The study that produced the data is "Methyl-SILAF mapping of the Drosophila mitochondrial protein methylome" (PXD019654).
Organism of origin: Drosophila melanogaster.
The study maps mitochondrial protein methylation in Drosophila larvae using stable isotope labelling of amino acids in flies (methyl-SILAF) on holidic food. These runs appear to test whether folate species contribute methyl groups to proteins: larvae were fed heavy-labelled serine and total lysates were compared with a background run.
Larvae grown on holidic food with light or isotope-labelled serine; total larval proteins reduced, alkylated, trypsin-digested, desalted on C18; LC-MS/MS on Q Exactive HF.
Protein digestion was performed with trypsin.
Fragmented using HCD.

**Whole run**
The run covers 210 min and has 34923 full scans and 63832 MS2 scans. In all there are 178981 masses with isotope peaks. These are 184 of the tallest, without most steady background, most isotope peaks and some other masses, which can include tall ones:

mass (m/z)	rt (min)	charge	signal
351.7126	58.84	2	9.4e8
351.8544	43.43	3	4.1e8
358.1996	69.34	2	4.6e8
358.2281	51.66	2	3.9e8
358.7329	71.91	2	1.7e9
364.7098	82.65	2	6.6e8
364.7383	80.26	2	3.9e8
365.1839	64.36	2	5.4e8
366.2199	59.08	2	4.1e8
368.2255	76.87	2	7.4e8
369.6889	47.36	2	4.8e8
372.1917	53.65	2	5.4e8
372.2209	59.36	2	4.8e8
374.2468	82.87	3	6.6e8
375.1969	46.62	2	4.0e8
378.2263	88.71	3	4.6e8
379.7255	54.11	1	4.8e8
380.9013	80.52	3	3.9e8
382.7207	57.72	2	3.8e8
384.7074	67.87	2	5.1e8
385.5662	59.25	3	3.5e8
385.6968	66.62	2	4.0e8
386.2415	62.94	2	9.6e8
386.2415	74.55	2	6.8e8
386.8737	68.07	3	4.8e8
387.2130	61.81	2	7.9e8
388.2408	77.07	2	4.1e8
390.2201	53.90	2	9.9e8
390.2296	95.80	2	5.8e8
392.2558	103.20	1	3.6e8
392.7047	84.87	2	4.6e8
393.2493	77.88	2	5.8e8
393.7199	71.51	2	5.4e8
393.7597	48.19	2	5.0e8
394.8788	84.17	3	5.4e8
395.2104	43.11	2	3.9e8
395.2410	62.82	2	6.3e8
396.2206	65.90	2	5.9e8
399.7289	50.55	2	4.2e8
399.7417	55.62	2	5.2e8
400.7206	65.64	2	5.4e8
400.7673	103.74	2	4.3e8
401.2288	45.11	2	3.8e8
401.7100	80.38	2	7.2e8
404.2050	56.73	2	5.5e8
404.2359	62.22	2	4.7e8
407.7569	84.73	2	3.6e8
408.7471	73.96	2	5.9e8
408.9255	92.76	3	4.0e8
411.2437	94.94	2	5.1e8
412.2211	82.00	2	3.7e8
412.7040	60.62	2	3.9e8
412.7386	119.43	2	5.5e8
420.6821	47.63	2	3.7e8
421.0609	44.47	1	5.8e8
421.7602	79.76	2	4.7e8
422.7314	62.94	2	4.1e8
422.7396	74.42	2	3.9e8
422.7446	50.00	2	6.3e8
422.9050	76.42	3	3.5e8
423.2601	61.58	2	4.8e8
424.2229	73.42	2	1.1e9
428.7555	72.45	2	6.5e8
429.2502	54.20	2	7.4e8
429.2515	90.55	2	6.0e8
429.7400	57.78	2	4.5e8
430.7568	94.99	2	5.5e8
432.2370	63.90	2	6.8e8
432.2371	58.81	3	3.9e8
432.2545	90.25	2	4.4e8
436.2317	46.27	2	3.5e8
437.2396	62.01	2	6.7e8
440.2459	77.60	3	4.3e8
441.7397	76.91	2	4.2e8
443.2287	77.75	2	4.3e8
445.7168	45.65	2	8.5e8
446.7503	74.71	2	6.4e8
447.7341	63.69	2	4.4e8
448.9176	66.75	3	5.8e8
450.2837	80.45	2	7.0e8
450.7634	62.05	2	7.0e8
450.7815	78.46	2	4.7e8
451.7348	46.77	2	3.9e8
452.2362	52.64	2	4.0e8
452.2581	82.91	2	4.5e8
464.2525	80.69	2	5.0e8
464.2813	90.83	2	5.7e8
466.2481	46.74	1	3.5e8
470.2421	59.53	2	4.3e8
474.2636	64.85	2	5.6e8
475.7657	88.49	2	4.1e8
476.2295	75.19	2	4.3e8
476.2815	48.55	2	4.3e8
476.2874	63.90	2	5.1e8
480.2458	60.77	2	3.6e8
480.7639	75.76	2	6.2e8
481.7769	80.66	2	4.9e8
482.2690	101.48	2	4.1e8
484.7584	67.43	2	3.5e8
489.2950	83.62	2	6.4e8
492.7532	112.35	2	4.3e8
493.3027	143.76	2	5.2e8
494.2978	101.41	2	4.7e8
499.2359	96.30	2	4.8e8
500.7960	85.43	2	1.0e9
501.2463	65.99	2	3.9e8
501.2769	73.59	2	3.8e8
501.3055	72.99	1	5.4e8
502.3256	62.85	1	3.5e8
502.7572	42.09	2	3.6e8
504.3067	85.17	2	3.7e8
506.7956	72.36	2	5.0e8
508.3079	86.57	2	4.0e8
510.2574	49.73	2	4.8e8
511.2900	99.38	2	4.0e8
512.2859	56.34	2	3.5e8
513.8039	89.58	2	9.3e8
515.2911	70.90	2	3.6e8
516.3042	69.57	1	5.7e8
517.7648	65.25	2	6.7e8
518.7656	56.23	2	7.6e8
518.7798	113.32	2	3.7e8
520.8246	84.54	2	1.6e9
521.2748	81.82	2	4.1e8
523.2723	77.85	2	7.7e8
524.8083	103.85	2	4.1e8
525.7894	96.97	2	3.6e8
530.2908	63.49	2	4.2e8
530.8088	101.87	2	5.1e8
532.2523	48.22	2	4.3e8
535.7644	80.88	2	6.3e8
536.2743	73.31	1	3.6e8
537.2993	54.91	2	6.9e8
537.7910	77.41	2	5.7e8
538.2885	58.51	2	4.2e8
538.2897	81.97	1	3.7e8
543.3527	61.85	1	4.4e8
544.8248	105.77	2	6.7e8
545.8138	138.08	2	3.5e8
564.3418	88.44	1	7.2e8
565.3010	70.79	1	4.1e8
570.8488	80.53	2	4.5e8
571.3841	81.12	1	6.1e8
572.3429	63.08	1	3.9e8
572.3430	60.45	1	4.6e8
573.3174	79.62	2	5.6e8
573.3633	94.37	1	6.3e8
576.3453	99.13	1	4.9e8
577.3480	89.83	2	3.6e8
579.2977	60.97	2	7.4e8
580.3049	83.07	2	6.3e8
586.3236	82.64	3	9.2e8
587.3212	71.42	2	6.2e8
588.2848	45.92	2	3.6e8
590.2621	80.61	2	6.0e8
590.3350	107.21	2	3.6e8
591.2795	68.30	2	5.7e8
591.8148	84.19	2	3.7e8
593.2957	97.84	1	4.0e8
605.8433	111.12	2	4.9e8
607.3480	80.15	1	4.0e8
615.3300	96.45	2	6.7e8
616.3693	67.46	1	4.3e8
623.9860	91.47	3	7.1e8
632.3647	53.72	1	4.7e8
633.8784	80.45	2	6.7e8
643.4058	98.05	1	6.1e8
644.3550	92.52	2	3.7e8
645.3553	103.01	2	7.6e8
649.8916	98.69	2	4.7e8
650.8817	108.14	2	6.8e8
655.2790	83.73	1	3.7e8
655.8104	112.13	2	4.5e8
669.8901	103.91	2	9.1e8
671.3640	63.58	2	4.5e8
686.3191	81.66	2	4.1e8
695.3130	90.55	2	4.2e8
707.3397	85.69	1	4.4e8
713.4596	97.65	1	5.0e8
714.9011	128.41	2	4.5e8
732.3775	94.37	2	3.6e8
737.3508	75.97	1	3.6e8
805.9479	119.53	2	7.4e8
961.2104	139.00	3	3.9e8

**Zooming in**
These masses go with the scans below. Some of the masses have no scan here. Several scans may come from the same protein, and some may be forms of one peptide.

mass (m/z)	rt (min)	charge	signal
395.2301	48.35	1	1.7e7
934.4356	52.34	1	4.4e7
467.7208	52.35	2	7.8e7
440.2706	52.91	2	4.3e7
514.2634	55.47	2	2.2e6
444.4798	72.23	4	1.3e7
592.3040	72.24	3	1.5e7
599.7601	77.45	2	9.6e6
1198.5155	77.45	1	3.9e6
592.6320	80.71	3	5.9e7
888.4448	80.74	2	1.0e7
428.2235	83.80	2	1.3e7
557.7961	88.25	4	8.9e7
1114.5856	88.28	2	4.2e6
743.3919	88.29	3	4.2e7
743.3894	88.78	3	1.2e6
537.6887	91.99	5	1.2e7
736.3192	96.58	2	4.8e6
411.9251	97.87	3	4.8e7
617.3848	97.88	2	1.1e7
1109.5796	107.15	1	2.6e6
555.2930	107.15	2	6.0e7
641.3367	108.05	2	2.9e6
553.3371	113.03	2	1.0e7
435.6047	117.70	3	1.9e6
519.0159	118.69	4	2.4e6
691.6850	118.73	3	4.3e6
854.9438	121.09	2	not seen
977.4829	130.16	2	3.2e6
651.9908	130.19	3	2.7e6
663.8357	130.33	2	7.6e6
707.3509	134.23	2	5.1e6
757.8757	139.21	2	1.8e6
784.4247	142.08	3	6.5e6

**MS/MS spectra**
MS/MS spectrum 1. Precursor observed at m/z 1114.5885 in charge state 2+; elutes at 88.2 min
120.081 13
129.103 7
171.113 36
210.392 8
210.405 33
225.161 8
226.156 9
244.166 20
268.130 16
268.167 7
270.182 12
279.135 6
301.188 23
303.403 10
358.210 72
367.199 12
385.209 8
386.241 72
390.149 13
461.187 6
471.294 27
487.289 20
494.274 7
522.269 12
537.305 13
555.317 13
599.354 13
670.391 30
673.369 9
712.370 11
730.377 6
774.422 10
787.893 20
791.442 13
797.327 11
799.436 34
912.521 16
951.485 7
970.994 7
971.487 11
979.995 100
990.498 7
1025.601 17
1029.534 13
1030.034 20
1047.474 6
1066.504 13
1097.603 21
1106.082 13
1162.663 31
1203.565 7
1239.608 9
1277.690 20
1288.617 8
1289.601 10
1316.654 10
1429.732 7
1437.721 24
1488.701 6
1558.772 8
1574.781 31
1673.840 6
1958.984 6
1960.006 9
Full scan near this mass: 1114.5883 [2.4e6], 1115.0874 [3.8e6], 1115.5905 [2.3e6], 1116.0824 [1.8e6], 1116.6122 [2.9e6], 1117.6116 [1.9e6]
Peptide candidates:
1) VAVPSTVHC[Carbamidomethyl]DHLIEAQIGGPK [0.99]
Peaks accounted for:
129.103 → y1-H2O
171.113 → b2
226.156 → y2-H2O
244.166 → y2
268.167 → internal AVP
270.182 → b3
301.188 → y3
358.210 → y4
385.209 → internal VPST
471.294 → y5
522.269 → internal PSTVH
537.305 → b6-H2O
555.317 → b6
599.354 → y6
670.391 → y7
787.893 → y14²⁺
791.442 → b8
799.436 → y8
912.521 → y9
970.994 → y18-H2O²⁺
971.487 → y18-NH3²⁺
979.995 → y18²⁺
1025.601 → y10
1029.534 → y19²⁺
1030.034 → y19²⁺ isotope
1066.504 → b10
1162.663 → y11
1203.565 → b11
1277.690 → y12
1316.654 → b12
1429.732 → b13
1437.721 → y13
1558.772 → b14
1574.781 → y14
1673.840 → y15
1958.984 → y18

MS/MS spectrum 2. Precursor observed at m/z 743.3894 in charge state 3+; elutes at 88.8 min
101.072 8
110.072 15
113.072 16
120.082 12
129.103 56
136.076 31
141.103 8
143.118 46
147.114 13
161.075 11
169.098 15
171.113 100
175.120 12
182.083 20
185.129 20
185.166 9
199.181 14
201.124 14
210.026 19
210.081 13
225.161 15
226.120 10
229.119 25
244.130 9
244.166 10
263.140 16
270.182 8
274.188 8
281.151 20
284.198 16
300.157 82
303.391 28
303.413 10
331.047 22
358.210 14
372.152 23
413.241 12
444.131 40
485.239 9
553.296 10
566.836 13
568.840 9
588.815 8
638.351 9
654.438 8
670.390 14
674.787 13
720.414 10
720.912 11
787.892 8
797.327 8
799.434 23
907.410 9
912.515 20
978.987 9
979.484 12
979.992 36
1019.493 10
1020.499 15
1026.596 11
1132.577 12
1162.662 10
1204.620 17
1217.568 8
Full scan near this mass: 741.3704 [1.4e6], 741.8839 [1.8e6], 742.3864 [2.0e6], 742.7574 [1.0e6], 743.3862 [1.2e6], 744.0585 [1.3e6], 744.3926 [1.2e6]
Same neutral mass as scan 1, in a different charge state. The peaks in common include that scan's y2, y4, y7, y8, y9, y11, y14²⁺ and y18²⁺.
Peptide candidates:
1) VAVPSTVHC[Carbamidomethyl]DHLIEAQIGGPK [0.99]
Peaks accounted for:
101.072 → Imm-Q
110.072 → Imm-H
129.103 → y1-H2O
143.118 → a2
147.114 → y1
171.113 → b2
244.166 → y2
270.182 → b3
358.210 → y4
670.390 → y7
787.892 → y14²⁺
799.434 → y8
912.515 → y9
979.992 → y18²⁺
1162.662 → y11

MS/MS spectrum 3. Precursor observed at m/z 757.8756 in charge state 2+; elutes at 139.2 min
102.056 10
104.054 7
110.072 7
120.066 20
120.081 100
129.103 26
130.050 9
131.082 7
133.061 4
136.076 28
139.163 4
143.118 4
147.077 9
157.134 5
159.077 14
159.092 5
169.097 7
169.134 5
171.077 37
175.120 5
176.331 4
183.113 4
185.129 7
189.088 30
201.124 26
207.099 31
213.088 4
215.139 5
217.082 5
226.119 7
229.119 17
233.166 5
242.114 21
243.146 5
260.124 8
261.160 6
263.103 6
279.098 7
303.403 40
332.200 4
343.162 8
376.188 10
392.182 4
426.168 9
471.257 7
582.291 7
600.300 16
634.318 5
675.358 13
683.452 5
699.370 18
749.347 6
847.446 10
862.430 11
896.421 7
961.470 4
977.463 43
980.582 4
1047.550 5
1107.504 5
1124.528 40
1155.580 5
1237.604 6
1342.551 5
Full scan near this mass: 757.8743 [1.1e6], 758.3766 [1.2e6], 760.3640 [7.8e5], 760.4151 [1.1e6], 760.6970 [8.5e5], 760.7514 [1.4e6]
Peptide candidates:
1) DLNKEVYDFLAST [0.99]
Peaks accounted for:
102.056 → y1-H2O
120.066 → y1
120.081 → Imm-F
131.082 → internal AS-CO
136.076 → Imm-Y
157.134 → internal LA-CO
159.077 → internal AS
185.129 → internal LA
189.088 → y2-H2O
201.124 → a2
207.099 → y2
229.119 → b2
233.166 → internal FL-CO
243.146 → internal NK
260.124 → y3-H2O
261.160 → internal FL
263.103 → internal DF
279.098 → internal YD
332.200 → internal FLA
343.162 → b3
376.188 → internal DFL
392.182 → internal EVY
426.168 → internal YDF
471.257 → b4
582.291 → b5-H2O
600.300 → b5
699.370 → b6
862.430 → b7
977.463 → b8
1107.504 → b9-NH3
1124.528 → b9
1237.604 → b10

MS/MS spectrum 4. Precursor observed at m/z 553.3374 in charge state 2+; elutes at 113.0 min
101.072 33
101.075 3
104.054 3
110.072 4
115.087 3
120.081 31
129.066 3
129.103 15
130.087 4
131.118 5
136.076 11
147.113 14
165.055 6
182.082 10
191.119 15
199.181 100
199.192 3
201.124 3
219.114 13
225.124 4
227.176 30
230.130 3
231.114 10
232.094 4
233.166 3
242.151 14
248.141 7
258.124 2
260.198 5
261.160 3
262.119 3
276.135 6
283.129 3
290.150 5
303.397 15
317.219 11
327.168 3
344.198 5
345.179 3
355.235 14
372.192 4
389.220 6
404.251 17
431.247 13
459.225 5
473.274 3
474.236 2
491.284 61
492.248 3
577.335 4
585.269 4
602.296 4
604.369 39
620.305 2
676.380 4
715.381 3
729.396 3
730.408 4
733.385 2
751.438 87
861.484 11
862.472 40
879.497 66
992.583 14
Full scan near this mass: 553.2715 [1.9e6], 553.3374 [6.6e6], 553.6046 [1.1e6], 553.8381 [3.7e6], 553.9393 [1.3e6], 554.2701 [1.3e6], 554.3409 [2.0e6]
Peptide candidates:
1) LLQFISSGLK [0.99]
Peaks accounted for:
101.072 → Imm-Q
120.081 → Imm-F
129.103 → y1-H2O
130.087 → y1-NH3
147.113 → y1
199.181 → a2
201.124 → internal IS
227.176 → b2
232.094 → internal SSG
233.166 → internal FI-CO
242.151 → internal LQ
248.141 → internal QF-CO
260.198 → y2
261.160 → internal FI
276.135 → internal QF
317.219 → y3
345.179 → internal ISSG
355.235 → b3
389.220 → internal LQF
404.251 → y4
431.247 → y8-H2O²⁺
473.274 → y5-H2O
491.284 → y5
604.369 → y6
751.438 → y7
861.484 → y8-H2O
862.472 → y8-NH3
879.497 → y8
992.583 → y9

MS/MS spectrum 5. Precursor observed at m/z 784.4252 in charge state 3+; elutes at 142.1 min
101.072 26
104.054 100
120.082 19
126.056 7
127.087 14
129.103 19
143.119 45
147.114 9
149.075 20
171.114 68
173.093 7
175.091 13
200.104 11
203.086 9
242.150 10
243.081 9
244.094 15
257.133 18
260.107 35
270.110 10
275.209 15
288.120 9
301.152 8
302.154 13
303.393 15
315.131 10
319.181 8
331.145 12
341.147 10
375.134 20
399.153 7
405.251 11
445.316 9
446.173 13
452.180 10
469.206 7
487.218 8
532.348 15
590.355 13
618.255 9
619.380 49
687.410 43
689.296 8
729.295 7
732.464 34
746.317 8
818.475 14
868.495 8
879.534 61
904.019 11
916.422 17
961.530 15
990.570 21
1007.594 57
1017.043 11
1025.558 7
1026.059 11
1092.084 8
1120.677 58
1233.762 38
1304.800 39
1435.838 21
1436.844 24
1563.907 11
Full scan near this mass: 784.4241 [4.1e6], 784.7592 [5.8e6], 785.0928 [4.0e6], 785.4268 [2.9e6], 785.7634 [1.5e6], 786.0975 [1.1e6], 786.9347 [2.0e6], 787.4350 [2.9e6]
Peptide candidates:
1) VAMQDATAQMALLQFISSGLKK [0.99]
Peaks accounted for:
101.072 → Imm-Q
104.054 → Imm-M
120.082 → Imm-F
129.103 → y1-H2O
143.119 → a2
147.114 → y1
171.114 → b2
173.093 → internal AT
175.091 → internal AM-CO
200.104 → internal AQ
203.086 → internal AM
242.150 → internal LQ
244.094 → internal QD
260.107 → internal MQ
270.110 → internal DAT-H2O
275.209 → y2
288.120 → internal DAT
301.152 → internal TAQ
302.154 → b3
315.131 → internal QDA
331.145 → internal AMQ
375.134 → internal MQD
445.316 → y4
446.173 → internal AMQD
532.348 → y5
619.380 → y6
732.464 → y7
868.495 → y16²⁺
879.534 → y8
904.019 → y17²⁺
916.422 → b9
961.530 → y18²⁺
990.570 → y9-NH3
1007.594 → y9
1017.043 → y19-NH3²⁺
1025.558 → y19²⁺
1026.059 → y19²⁺ isotope
1120.677 → y10
1233.762 → y11
1304.800 → y12
1435.838 → y13
1436.844 → y13 isotope
1563.907 → y14

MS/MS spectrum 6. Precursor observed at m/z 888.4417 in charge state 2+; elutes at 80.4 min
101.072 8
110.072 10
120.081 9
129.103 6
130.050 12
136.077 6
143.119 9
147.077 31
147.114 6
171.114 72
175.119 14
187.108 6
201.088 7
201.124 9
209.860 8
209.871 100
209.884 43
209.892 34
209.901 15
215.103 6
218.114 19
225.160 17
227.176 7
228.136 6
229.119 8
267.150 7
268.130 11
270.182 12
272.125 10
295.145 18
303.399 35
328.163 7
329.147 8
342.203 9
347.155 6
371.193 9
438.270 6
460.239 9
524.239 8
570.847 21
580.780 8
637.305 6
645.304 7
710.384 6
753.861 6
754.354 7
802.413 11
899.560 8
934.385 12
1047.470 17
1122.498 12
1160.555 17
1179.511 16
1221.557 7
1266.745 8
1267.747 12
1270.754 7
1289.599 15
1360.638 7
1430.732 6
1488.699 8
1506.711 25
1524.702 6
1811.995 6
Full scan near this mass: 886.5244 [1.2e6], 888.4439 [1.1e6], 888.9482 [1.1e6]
Against scan 2, this peptide measures about 452.28 Da lighter. Shared peaks include scan 2's b2 and b3. Moved by the same mass, divided by the ion's charge: scan 2's y7 to 218.114 (y2 here), y8 to 347.155 (y3 here), y9 to 460.239 (y4 here), y11 to 710.384 (y6 here), y18²⁺ to 753.861 (y13²⁺ here).
Peptide candidates:
1) VAVPSTVHC[Carbamidomethyl]DHLIEAQ [0.99]
Peaks accounted for:
101.072 → Imm-Q
110.072 → Imm-H
130.050 → y1-NH3
143.119 → a2
147.077 → y1
171.114 → b2
201.088 → y2-NH3
218.114 → y2
270.182 → b3
329.147 → y3-H2O
347.155 → y3
460.239 → y4
710.384 → y6
753.861 → y13²⁺
1122.498 → y9
1221.557 → y10
1488.699 → y13-H2O
1506.711 → y13

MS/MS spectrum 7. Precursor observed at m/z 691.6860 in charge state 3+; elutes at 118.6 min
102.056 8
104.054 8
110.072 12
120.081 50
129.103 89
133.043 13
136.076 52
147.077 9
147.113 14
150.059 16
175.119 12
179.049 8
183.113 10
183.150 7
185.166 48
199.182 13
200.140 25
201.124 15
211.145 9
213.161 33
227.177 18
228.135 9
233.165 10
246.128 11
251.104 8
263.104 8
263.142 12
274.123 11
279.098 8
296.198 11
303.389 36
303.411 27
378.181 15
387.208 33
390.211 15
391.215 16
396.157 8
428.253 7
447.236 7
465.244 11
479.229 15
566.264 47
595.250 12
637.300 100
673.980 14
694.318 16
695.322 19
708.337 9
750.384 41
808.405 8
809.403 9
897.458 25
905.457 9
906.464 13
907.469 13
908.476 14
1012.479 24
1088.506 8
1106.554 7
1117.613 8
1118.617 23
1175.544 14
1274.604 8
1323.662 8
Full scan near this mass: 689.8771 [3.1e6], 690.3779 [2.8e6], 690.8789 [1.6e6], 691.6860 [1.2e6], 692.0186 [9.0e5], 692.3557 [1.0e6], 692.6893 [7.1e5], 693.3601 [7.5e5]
Peptide candidates:
1) AKDLNKEVYDFLASTC[Carbamidomethyl]AK [0.99]
Peaks accounted for:
102.056 → Imm-E
120.081 → Imm-F
129.103 → y1-H2O
133.043 → Imm-C(cam)
136.076 → Imm-Y
147.113 → y1
183.113 → b2-NH3
200.140 → b2
201.124 → y2-NH3
228.135 → internal LN
251.104 → internal YD-CO
263.104 → internal DF
263.142 → internal VY
279.098 → internal YD
378.181 → y3
391.215 → b7-H2O²⁺
428.253 → b4
479.229 → y4
566.264 → y5
637.300 → y6
750.384 → y7
897.458 → y8
1012.479 → y9
1175.544 → y10
1274.604 → y11
1323.662 → b11

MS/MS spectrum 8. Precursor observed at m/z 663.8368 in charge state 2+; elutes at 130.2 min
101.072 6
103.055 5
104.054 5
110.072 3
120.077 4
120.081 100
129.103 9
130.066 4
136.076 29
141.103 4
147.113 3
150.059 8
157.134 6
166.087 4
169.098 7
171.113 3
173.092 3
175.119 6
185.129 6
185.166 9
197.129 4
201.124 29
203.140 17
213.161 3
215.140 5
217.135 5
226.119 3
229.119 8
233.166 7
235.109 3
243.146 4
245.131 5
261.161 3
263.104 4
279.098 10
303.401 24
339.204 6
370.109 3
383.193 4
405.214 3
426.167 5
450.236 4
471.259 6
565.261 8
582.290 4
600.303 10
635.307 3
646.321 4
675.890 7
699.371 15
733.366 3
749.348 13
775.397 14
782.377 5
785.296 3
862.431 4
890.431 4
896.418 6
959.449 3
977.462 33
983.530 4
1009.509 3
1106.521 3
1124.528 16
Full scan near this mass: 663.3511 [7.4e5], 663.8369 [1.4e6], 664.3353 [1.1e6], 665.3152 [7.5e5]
Relative to scan 3, the neutral mass is about 188.08 Da lighter. Shared peaks include that scan's b2, b4, b5, b6, b7, b8 and b9.
Peptide candidates:
1) DLNKEVYDFLA [0.99]
Peaks accounted for:
120.081 → Imm-F
136.076 → Imm-Y
185.129 → y2-H2O
201.124 → a2
203.140 → y2
229.119 → b2
233.166 → internal FL-CO
235.109 → internal DF-CO
243.146 → internal NK
261.161 → internal FL
263.104 → internal DF
279.098 → internal YD
426.167 → internal YDF
471.259 → b4
582.290 → b5-H2O
600.303 → b5
699.371 → b6
862.431 → b7
959.449 → b8-H2O
977.462 → b8
1106.521 → b9-H2O
1124.528 → b9

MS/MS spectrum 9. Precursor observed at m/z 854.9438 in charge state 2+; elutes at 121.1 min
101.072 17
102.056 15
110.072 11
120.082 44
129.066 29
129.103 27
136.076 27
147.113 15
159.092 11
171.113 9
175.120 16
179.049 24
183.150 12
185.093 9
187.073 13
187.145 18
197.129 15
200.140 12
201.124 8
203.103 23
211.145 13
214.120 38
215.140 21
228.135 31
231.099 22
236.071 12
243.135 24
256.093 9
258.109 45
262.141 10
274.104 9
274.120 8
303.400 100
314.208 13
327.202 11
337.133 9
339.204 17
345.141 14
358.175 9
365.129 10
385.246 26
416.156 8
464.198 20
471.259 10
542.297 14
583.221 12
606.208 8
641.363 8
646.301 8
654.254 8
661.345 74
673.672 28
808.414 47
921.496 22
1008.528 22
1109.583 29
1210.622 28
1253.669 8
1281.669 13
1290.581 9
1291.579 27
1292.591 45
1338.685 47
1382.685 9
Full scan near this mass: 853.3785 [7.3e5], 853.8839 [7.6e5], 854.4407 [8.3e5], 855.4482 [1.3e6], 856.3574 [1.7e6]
Peptide candidates:
1) GAEIGATTSLFPFNQR [0.99]
Peaks accounted for:
101.072 → a2
102.056 → Imm-E
120.082 → Imm-F
129.066 → b2
175.120 → y1
258.109 → b3
661.345 → y5
808.414 → y6
921.496 → y7
1008.528 → y8
1109.583 → y9
1210.622 → y10
1281.669 → y11
1338.685 → y12

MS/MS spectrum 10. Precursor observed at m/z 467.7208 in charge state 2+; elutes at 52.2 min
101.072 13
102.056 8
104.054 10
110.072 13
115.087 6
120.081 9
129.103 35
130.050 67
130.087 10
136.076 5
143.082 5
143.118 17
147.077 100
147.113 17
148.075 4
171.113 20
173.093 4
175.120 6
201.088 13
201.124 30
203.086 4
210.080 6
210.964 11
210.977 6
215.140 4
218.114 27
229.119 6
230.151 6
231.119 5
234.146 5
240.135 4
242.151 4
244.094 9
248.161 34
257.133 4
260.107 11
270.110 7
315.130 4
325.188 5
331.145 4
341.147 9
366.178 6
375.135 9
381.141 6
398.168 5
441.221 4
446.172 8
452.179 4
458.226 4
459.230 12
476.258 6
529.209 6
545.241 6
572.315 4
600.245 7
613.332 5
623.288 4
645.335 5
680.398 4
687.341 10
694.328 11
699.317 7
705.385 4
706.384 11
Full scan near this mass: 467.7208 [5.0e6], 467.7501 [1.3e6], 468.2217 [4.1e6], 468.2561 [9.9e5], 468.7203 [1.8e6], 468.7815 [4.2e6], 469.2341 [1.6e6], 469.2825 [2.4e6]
Peptide candidates:
1) VAMQDATAQ [0.98]
Peaks accounted for:
101.072 → Imm-Q
104.054 → Imm-M
130.050 → y1-NH3
143.118 → a2
147.077 → y1
171.113 → b2
201.088 → y2-NH3
218.114 → y2
315.130 → internal QDA
331.145 → internal AMQ
375.135 → internal MQD
446.172 → internal AMQD
545.241 → b5
699.317 → b7-H2O

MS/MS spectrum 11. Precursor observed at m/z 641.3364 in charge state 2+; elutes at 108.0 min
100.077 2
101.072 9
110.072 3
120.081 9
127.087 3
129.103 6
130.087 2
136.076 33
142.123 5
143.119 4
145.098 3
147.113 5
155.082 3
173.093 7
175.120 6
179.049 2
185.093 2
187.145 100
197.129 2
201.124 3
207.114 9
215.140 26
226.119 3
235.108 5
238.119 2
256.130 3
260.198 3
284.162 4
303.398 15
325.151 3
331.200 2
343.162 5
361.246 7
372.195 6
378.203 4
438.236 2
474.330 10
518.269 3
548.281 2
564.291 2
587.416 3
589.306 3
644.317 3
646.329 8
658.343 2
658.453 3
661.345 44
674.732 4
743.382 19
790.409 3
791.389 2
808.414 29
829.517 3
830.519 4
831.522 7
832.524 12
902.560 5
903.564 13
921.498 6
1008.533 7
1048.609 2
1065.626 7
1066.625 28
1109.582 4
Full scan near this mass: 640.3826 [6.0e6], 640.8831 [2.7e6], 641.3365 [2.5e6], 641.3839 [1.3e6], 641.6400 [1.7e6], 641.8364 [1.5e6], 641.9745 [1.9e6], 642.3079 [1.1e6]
Against scan 9, this peptide measures about 427.21 Da lighter. Shared peaks include scan 9's y1, y5, y6, y7, y8 and y9.
Peptide candidates:
1) ATTSLFPFNQR [0.99]
Peaks accounted for:
101.072 → Imm-Q
120.081 → Imm-F
145.098 → a2
155.082 → b2-H2O
173.093 → b2
175.120 → y1
256.130 → b3-H2O
343.162 → b4-H2O
564.291 → y4
644.317 → y5-NH3
661.345 → y5
791.389 → y6-NH3
808.414 → y6
921.498 → y7
1008.533 → y8
1109.582 → y9

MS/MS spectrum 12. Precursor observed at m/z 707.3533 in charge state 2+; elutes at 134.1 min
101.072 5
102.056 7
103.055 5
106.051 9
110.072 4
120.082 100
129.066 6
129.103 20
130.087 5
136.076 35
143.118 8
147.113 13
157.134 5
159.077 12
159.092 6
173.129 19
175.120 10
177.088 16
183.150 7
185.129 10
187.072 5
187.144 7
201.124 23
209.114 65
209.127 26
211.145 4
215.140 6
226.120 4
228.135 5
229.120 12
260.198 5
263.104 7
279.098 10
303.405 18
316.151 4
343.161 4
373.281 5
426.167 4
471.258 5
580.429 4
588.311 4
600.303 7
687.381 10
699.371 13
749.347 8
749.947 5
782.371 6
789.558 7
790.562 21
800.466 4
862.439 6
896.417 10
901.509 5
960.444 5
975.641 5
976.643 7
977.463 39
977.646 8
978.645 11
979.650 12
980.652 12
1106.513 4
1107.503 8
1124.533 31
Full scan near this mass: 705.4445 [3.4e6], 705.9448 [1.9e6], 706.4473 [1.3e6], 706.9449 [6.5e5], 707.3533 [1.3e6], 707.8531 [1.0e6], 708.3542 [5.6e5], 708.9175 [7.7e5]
Relative to scan 8, this peptide measures about 87.03 Da heavier. Shared peaks include that scan's b2, b4, b5, b6, b7, b8 and b9.
Peptide candidates:
1) DLNKEVYDFLAS [0.99]
Peaks accounted for:
102.056 → Imm-E
106.051 → y1
120.082 → Imm-F
136.076 → Imm-Y
157.134 → internal LA-CO
159.077 → y2-H2O
177.088 → y2
185.129 → internal LA
201.124 → a2
228.135 → internal LN
229.120 → b2
263.104 → internal DF
279.098 → internal YD
343.161 → b3
426.167 → internal YDF
471.258 → b4
600.303 → b5
699.371 → b6
862.439 → b7
960.444 → b8-NH3
977.463 → b8
1106.513 → b9-H2O
1107.503 → b9-NH3
1124.533 → b9

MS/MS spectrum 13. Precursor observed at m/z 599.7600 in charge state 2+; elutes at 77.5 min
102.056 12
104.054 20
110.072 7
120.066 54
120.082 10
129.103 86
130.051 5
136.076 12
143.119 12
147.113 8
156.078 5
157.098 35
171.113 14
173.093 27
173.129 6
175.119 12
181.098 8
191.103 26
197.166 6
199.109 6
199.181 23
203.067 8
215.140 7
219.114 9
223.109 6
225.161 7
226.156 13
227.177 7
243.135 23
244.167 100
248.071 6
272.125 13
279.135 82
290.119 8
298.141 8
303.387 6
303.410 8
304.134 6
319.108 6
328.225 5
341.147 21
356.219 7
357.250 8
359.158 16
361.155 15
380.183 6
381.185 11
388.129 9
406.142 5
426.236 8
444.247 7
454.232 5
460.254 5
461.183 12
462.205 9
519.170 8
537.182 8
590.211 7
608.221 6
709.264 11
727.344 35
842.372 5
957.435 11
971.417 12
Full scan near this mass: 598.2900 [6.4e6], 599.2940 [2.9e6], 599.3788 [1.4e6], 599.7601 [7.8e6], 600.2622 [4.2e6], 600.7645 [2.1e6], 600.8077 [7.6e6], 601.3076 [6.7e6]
Peptide candidates:
1) GVDSISC[Carbamidomethyl]TGMAT [0.90]
Peaks accounted for:
102.056 → y1-H2O
104.054 → Imm-M
120.066 → y1
129.103 → a2
157.098 → b2
173.093 → y2-H2O
191.103 → y2
272.125 → b3
290.119 → internal TGM
304.134 → y3-H2O
319.108 → internal C[Carbamidomethyl]TG
341.147 → b4-H2O
359.158 → b4
361.155 → y4-H2O
406.142 → internal SC[Carbamidomethyl]TG
454.232 → b5-H2O
462.205 → y5-H2O
709.264 → y7-H2O

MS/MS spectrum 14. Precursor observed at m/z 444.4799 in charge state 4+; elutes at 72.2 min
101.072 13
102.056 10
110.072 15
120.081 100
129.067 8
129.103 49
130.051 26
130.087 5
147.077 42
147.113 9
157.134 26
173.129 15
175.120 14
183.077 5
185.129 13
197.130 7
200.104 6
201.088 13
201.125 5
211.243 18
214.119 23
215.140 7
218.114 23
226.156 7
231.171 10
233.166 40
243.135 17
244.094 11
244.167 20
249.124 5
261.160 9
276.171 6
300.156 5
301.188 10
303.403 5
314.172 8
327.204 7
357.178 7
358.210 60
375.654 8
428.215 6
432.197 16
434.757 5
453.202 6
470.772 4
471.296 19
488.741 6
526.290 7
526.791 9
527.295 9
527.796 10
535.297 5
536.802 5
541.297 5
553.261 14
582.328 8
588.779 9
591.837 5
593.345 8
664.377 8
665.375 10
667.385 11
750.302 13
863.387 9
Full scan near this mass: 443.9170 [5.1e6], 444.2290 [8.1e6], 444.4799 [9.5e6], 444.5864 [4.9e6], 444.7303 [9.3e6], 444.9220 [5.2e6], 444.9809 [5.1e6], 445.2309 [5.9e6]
Against scan 2, this peptide measures about 453.26 Da lighter. Shared peaks include that scan's y1, y2 and y4.
Peptide candidates:
1) TVHC[Carbamidomethyl]DHLIEAQIGGPK [0.99]
Peaks accounted for:
101.072 → Imm-Q
102.056 → Imm-E
110.072 → Imm-H
129.103 → y1-H2O
130.087 → y1-NH3
147.113 → y1
173.129 → a2
201.125 → b2
226.156 → y2-H2O
244.167 → y2
301.188 → y3
314.172 → internal IEA
358.210 → y4
375.654 → b6²⁺
432.197 → b7²⁺
471.296 → y5
488.741 → b8²⁺
553.261 → b9²⁺
582.328 → y6-NH3
588.779 → b10²⁺
750.302 → b6
863.387 → b7

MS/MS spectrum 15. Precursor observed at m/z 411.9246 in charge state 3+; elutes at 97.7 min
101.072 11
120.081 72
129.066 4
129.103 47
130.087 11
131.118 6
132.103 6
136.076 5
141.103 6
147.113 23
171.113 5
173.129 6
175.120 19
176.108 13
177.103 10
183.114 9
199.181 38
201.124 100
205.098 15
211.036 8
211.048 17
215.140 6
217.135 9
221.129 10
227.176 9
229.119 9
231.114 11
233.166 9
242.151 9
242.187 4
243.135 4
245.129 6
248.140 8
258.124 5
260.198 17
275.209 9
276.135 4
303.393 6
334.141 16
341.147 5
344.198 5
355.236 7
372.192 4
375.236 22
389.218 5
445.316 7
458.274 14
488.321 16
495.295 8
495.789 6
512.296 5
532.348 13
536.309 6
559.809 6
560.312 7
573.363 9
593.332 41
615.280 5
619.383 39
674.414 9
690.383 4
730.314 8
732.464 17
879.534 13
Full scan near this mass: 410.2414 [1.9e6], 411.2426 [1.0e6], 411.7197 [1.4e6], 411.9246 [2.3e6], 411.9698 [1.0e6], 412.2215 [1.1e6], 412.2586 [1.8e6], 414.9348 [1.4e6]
Relative to scan 4, this peptide measures about 128.09 Da heavier. Recurring here: that scan's b2, b3 and y1. Moved by the same mass: that scan's y3 to 445.316 (y4 here), y4 to 532.348 (y5 here), y5 to 619.383 (y6 here), y6 to 732.464 (y7 here), y7 to 879.534 (y8 here).
Peptide candidates:
1) LLQFISSGLKK [0.99]
Peaks accounted for:
101.072 → Imm-Q
120.081 → Imm-F
129.103 → y1-H2O
130.087 → y1-NH3
147.113 → y1
199.181 → a2
227.176 → b2
275.209 → y2
355.236 → b3
389.218 → internal LQF
445.316 → y4
495.295 → y9-H2O²⁺
495.789 → y9-NH3²⁺
532.348 → y5
619.383 → y6
732.464 → y7
879.534 → y8

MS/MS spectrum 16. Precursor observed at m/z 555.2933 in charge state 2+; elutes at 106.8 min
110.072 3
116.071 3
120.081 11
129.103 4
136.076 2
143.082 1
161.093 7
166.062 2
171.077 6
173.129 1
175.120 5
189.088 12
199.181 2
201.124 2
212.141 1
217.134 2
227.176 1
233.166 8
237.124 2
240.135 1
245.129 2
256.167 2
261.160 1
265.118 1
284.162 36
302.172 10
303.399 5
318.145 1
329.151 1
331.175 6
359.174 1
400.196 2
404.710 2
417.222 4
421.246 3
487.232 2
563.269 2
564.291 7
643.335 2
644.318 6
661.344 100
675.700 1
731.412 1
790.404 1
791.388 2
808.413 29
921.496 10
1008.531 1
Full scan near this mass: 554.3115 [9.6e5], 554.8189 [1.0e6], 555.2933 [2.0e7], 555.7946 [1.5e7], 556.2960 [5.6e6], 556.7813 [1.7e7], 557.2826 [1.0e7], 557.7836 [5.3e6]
Relative to scan 11, this peptide measures about 172.09 Da lighter. Shared peaks include that scan's y1, y4, y5, y6, y7 and y8.
Peptide candidates:
1) TSLFPFNQR [0.99]
Peaks accounted for:
120.081 → Imm-F
161.093 → a2
171.077 → b2-H2O
173.129 → internal SL-CO
175.120 → y1
189.088 → b2
201.124 → internal SL
217.134 → internal FP-CO
233.166 → internal LF-CO
245.129 → internal FP
261.160 → internal LF
284.162 → b3-H2O
302.172 → b3
331.175 → y5²⁺
359.174 → internal PFN
400.196 → y3-NH3
404.710 → y6²⁺
417.222 → y3
487.232 → internal PFNQ
564.291 → y4
644.318 → y5-NH3
661.344 → y5
791.388 → y6-NH3
808.413 → y6
921.496 → y7
1008.531 → y8

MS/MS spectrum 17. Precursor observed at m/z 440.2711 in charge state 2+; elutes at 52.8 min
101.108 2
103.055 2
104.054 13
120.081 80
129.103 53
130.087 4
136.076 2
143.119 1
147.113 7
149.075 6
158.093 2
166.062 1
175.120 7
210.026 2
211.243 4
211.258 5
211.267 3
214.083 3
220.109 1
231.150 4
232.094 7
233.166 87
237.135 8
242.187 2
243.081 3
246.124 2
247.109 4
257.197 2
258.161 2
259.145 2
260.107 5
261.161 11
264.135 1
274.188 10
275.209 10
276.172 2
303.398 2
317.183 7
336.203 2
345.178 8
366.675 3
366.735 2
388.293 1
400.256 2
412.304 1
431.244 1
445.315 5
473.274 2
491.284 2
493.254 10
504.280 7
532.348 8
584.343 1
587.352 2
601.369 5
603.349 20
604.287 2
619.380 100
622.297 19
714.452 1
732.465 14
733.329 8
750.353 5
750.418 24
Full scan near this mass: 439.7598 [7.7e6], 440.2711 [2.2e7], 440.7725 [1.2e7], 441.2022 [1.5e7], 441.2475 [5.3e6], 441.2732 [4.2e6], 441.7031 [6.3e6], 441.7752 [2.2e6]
Compared with scan 15, this peptide measures about 354.22 Da lighter. The peaks in common include scan 15's y1, y2, y4, y5, y6 and y7.
Peptide candidates:
1) FISSGLKK [0.99]
Peaks accounted for:
101.108 → Imm-K
120.081 → Imm-F
129.103 → y1-H2O
130.087 → y1-NH3
147.113 → y1
214.083 → internal SSG-H2O
232.094 → internal SSG
233.166 → a2
242.187 → internal LK
257.197 → y2-H2O
258.161 → y5-NH3²⁺
261.161 → b2
275.209 → y2
345.178 → internal ISSG
366.735 → y7²⁺
388.293 → y3
445.315 → y4
532.348 → y5
601.369 → y6-H2O
619.380 → y6
714.452 → y7-H2O
732.465 → y7

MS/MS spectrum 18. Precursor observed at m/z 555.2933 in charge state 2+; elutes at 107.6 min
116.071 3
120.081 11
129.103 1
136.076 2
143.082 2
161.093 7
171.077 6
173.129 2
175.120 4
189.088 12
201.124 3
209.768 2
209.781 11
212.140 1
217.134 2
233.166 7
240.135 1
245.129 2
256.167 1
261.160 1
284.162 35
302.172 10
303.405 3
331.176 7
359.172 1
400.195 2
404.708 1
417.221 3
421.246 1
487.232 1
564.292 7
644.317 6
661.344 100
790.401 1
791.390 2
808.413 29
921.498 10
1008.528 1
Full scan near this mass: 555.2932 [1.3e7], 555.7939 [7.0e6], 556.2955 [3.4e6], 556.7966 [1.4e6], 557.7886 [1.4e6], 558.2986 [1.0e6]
The same precursor as scan 16. The peaks in common include scan 16's y3, y4, y5, y5²⁺, y6, y6²⁺, y7 and y8.
Peptide candidates:
1) TSLFPFNQR [0.99]
Peaks accounted for:
120.081 → Imm-F
161.093 → a2
171.077 → b2-H2O
173.129 → internal SL-CO
175.120 → y1
189.088 → b2
201.124 → internal SL
217.134 → internal FP-CO
233.166 → internal LF-CO
245.129 → internal FP
261.160 → internal LF
284.162 → b3-H2O
302.172 → b3
331.176 → y5²⁺
359.172 → internal PFN
400.195 → y3-NH3
404.708 → y6²⁺
417.221 → y3
487.232 → internal PFNQ
564.292 → y4
644.317 → y5-NH3
661.344 → y5
791.390 → y6-NH3
808.413 → y6
921.498 → y7
1008.528 → y8

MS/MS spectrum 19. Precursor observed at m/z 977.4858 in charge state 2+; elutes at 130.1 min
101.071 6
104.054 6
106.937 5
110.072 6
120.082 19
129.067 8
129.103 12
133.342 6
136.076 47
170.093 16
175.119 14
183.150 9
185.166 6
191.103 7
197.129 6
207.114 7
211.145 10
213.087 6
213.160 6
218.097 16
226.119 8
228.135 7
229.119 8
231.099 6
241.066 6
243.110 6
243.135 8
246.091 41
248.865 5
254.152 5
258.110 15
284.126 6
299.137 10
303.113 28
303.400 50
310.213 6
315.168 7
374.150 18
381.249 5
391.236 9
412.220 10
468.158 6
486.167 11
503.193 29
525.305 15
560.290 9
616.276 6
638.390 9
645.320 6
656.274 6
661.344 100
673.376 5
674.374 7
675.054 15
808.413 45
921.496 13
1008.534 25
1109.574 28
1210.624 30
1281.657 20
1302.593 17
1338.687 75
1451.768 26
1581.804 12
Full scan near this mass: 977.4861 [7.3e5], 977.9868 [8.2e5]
Against scan 9, the neutral mass is about 245.08 Da heavier. Recurring here: that scan's y5, y6, y7, y8, y9, y10, y11 and y12. Shifted by that mass: scan 9's b2 to 374.150 (b4 here), b3 to 503.193 (b5 here).
Peptide candidates:
1) NMGAEIGATTSLFPFNQR [0.99]
Peaks accounted for:
101.071 → Imm-Q
104.054 → Imm-M
120.082 → Imm-F
129.067 → internal GA
175.119 → y1
218.097 → a2
243.110 → internal NQ
243.135 → internal EI
246.091 → b2
258.110 → internal GAE
303.113 → b3
374.150 → b4
486.167 → b5-NH3
503.193 → b5
616.276 → b6
656.274 → b7-NH3
661.344 → y5
808.413 → y6
921.496 → y7
1008.534 → y8
1109.574 → y9
1210.624 → y10
1281.657 → y11
1338.687 → y12
1451.768 → y13

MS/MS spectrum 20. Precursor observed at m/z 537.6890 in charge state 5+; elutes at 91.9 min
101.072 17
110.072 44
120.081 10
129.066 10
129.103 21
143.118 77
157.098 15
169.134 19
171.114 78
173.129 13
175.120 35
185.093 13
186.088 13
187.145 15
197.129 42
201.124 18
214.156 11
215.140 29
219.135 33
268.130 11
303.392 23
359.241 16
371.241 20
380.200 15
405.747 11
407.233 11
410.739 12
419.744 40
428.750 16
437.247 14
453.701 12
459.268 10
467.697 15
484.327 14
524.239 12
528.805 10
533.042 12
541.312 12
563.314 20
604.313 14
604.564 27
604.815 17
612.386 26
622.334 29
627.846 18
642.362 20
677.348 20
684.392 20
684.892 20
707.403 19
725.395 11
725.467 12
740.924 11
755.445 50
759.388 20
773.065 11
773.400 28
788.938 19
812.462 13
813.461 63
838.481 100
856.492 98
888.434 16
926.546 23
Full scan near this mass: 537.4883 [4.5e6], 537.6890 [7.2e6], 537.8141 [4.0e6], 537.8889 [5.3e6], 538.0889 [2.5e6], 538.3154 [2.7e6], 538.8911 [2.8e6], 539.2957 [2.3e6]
Peptide candidates:
1) VAVPSTVHC[Carbamidomethyl]DHLIEAQIGGPKDLAR isolated at M+1 [0.90]
Peaks accounted for:
101.072 → Imm-Q
110.072 → Imm-H
143.118 → a2
171.114 → b2
175.120 → y1
359.241 → y3
407.233 → y8²⁺
627.846 → y12²⁺
677.348 → y18³⁺
684.392 → y13²⁺
684.892 → y13²⁺ isotope
740.924 → y14²⁺
773.065 → y21³⁺
773.400 → y21³⁺ isotope
813.461 → y8
926.546 → y9

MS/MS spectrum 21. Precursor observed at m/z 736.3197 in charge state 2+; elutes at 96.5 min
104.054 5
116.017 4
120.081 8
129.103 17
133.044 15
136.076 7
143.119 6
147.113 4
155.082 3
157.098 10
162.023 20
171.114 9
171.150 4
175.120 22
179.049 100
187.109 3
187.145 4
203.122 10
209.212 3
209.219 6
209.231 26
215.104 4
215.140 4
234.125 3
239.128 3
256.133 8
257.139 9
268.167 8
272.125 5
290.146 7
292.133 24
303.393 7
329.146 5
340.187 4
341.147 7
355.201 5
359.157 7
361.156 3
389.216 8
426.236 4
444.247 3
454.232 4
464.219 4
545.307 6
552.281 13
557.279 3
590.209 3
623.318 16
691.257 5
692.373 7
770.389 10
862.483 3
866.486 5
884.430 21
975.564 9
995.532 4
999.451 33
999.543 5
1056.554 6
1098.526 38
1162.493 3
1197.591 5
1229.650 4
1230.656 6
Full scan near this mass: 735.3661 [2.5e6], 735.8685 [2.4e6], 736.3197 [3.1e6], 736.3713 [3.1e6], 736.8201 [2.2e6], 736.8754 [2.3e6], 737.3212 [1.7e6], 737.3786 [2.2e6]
Compared with scan 13, the neutral mass is about 273.12 Da heavier. Recurring here: scan 13's b2, b3 and b4. Moved by the same mass: scan 13's y2 to 464.219 (y4 here).
Peptide candidates:
1) GVDSISC[Carbamidomethyl]TGMATIC[Carbamidomethyl] [0.90]
Peaks accounted for:
104.054 → Imm-M
129.103 → a2
133.044 → Imm-C(cam)
157.098 → b2
179.049 → y1
272.125 → b3
292.133 → y2
341.147 → b4-H2O
359.157 → b4
361.156 → internal ISC[Carbamidomethyl]
454.232 → b5-H2O
464.219 → y4
1162.493 → b12-H2O

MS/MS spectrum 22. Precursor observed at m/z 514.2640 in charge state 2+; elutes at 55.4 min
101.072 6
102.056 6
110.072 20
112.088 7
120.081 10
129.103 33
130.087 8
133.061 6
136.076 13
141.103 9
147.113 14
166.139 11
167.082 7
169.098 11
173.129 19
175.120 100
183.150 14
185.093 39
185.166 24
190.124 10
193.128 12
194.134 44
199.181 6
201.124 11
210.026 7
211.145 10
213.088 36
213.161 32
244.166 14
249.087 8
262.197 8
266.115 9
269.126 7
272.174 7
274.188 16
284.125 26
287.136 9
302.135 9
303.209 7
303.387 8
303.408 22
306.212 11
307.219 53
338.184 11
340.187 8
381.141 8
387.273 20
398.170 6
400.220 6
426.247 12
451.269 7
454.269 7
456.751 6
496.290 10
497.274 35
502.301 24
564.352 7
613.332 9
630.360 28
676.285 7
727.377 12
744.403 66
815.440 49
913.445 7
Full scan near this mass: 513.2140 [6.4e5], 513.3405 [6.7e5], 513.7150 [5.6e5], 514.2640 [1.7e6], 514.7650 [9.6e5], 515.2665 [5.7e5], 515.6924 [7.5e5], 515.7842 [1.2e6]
Peptide candidates:
1) DPANQDIVR [0.99]
Peaks accounted for:
101.072 → Imm-Q
112.088 → Imm-R-NH3
141.103 → internal PA-CO
169.098 → internal PA
175.120 → y1
185.093 → a2
185.166 → internal IV-CO
213.088 → b2
213.161 → internal IV
266.115 → b3-H2O
274.188 → y2
284.125 → b3
381.141 → b4-NH3
387.273 → y3
398.170 → b4
456.751 → y8²⁺
502.301 → y4
613.332 → y5-NH3
630.360 → y5
727.377 → y6-NH3
744.403 → y6
815.440 → y7

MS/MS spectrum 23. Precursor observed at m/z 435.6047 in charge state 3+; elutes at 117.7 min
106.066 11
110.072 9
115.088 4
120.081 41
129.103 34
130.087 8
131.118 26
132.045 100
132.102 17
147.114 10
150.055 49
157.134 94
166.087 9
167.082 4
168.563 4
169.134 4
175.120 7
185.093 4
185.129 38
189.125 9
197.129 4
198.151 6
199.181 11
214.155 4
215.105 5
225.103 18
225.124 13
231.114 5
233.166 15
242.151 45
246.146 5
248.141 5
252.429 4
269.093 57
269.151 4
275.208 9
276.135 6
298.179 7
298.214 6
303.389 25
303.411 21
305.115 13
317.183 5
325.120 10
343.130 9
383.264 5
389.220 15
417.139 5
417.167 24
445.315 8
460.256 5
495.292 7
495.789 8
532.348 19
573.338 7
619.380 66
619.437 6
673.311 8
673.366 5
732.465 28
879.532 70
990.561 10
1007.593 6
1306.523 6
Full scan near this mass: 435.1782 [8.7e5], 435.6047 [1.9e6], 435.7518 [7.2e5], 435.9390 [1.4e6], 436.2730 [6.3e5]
Relative to scan 15, the neutral mass is about 71.04 Da heavier. Recurring here: that scan's y1, y2, y4, y5, y6, y7 and y8. Moved by the same mass: scan 15's b2 to 298.214 (b3 here).
Peptide candidates:
1) ALLQFISSGLKK [0.99]
Peaks accounted for:
120.081 → Imm-F
129.103 → y1-H2O
130.087 → y1-NH3
147.114 → y1
157.134 → a2
185.129 → b2
275.208 → y2
298.214 → b3
389.220 → internal LQF
445.315 → y4
495.292 → y9-H2O²⁺
495.789 → y9-NH3²⁺
532.348 → y5
573.338 → b5
619.380 → y6
732.465 → y7
879.532 → y8
990.561 → y9-NH3
1007.593 → y9

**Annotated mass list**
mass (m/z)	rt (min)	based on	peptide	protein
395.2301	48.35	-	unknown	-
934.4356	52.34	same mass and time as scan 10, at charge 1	VAMQDATAQ	mAcon1
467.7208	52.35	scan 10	VAMQDATAQ	mAcon1
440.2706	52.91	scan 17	FISSGLKK	mAcon1
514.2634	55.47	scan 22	DPANQDIVR	mAcon1
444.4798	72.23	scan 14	TVHC[Carbamidomethyl]DHLIEAQIGGPK	mAcon1
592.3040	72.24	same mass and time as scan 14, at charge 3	TVHC[Carbamidomethyl]DHLIEAQIGGPK	mAcon1
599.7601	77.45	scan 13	GVDSISC[Carbamidomethyl]TGMAT	mAcon1
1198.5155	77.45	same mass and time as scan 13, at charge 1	GVDSISC[Carbamidomethyl]TGMAT	mAcon1
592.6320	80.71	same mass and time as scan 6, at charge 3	VAVPSTVHC[Carbamidomethyl]DHLIEAQ	mAcon1
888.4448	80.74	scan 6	VAVPSTVHC[Carbamidomethyl]DHLIEAQ	mAcon1
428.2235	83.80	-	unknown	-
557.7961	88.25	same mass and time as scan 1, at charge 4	VAVPSTVHC[Carbamidomethyl]DHLIEAQIGGPK	mAcon1
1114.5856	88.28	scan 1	VAVPSTVHC[Carbamidomethyl]DHLIEAQIGGPK	mAcon1
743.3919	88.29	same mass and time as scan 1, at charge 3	VAVPSTVHC[Carbamidomethyl]DHLIEAQIGGPK	mAcon1
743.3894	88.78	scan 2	VAVPSTVHC[Carbamidomethyl]DHLIEAQIGGPK	mAcon1
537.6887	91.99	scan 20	VAVPSTVHC[Carbamidomethyl]DHLIEAQIGGPKDLAR isolated at M+1	mAcon1
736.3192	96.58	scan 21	GVDSISC[Carbamidomethyl]TGMATIC[Carbamidomethyl]	mAcon1
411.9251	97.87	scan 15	LLQFISSGLKK	mAcon1
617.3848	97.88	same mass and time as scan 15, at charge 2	LLQFISSGLKK	mAcon1
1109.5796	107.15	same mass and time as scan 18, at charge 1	TSLFPFNQR	mAcon1
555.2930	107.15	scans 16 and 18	TSLFPFNQR	mAcon1
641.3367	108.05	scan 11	ATTSLFPFNQR	mAcon1
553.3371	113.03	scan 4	LLQFISSGLK	mAcon1
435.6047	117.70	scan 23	ALLQFISSGLKK	mAcon1
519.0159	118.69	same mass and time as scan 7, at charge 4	AKDLNKEVYDFLASTC[Carbamidomethyl]AK	mAcon1
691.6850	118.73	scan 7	AKDLNKEVYDFLASTC[Carbamidomethyl]AK	mAcon1
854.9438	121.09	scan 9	GAEIGATTSLFPFNQR	mAcon1
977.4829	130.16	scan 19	NMGAEIGATTSLFPFNQR	mAcon1
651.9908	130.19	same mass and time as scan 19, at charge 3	NMGAEIGATTSLFPFNQR	mAcon1
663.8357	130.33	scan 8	DLNKEVYDFLA	mAcon1
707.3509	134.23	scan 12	DLNKEVYDFLAS	mAcon1
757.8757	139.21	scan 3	DLNKEVYDFLAST	mAcon1
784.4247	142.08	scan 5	VAMQDATAQMALLQFISSGLKK	mAcon1

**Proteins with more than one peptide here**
- Scans 1, 2, 3, 4, 5, 6, 7, 8, 9, 10, 11, 12, 13, 14, 15, 16, 17, 18, 19, 20, 21, 22 and 23: 21 peptides of Aconitate hydratase, mitochondrial (mAcon1, Q9VIE8). These scans cover residues 83-91, 103-167 and 278-309 of its 787 residues.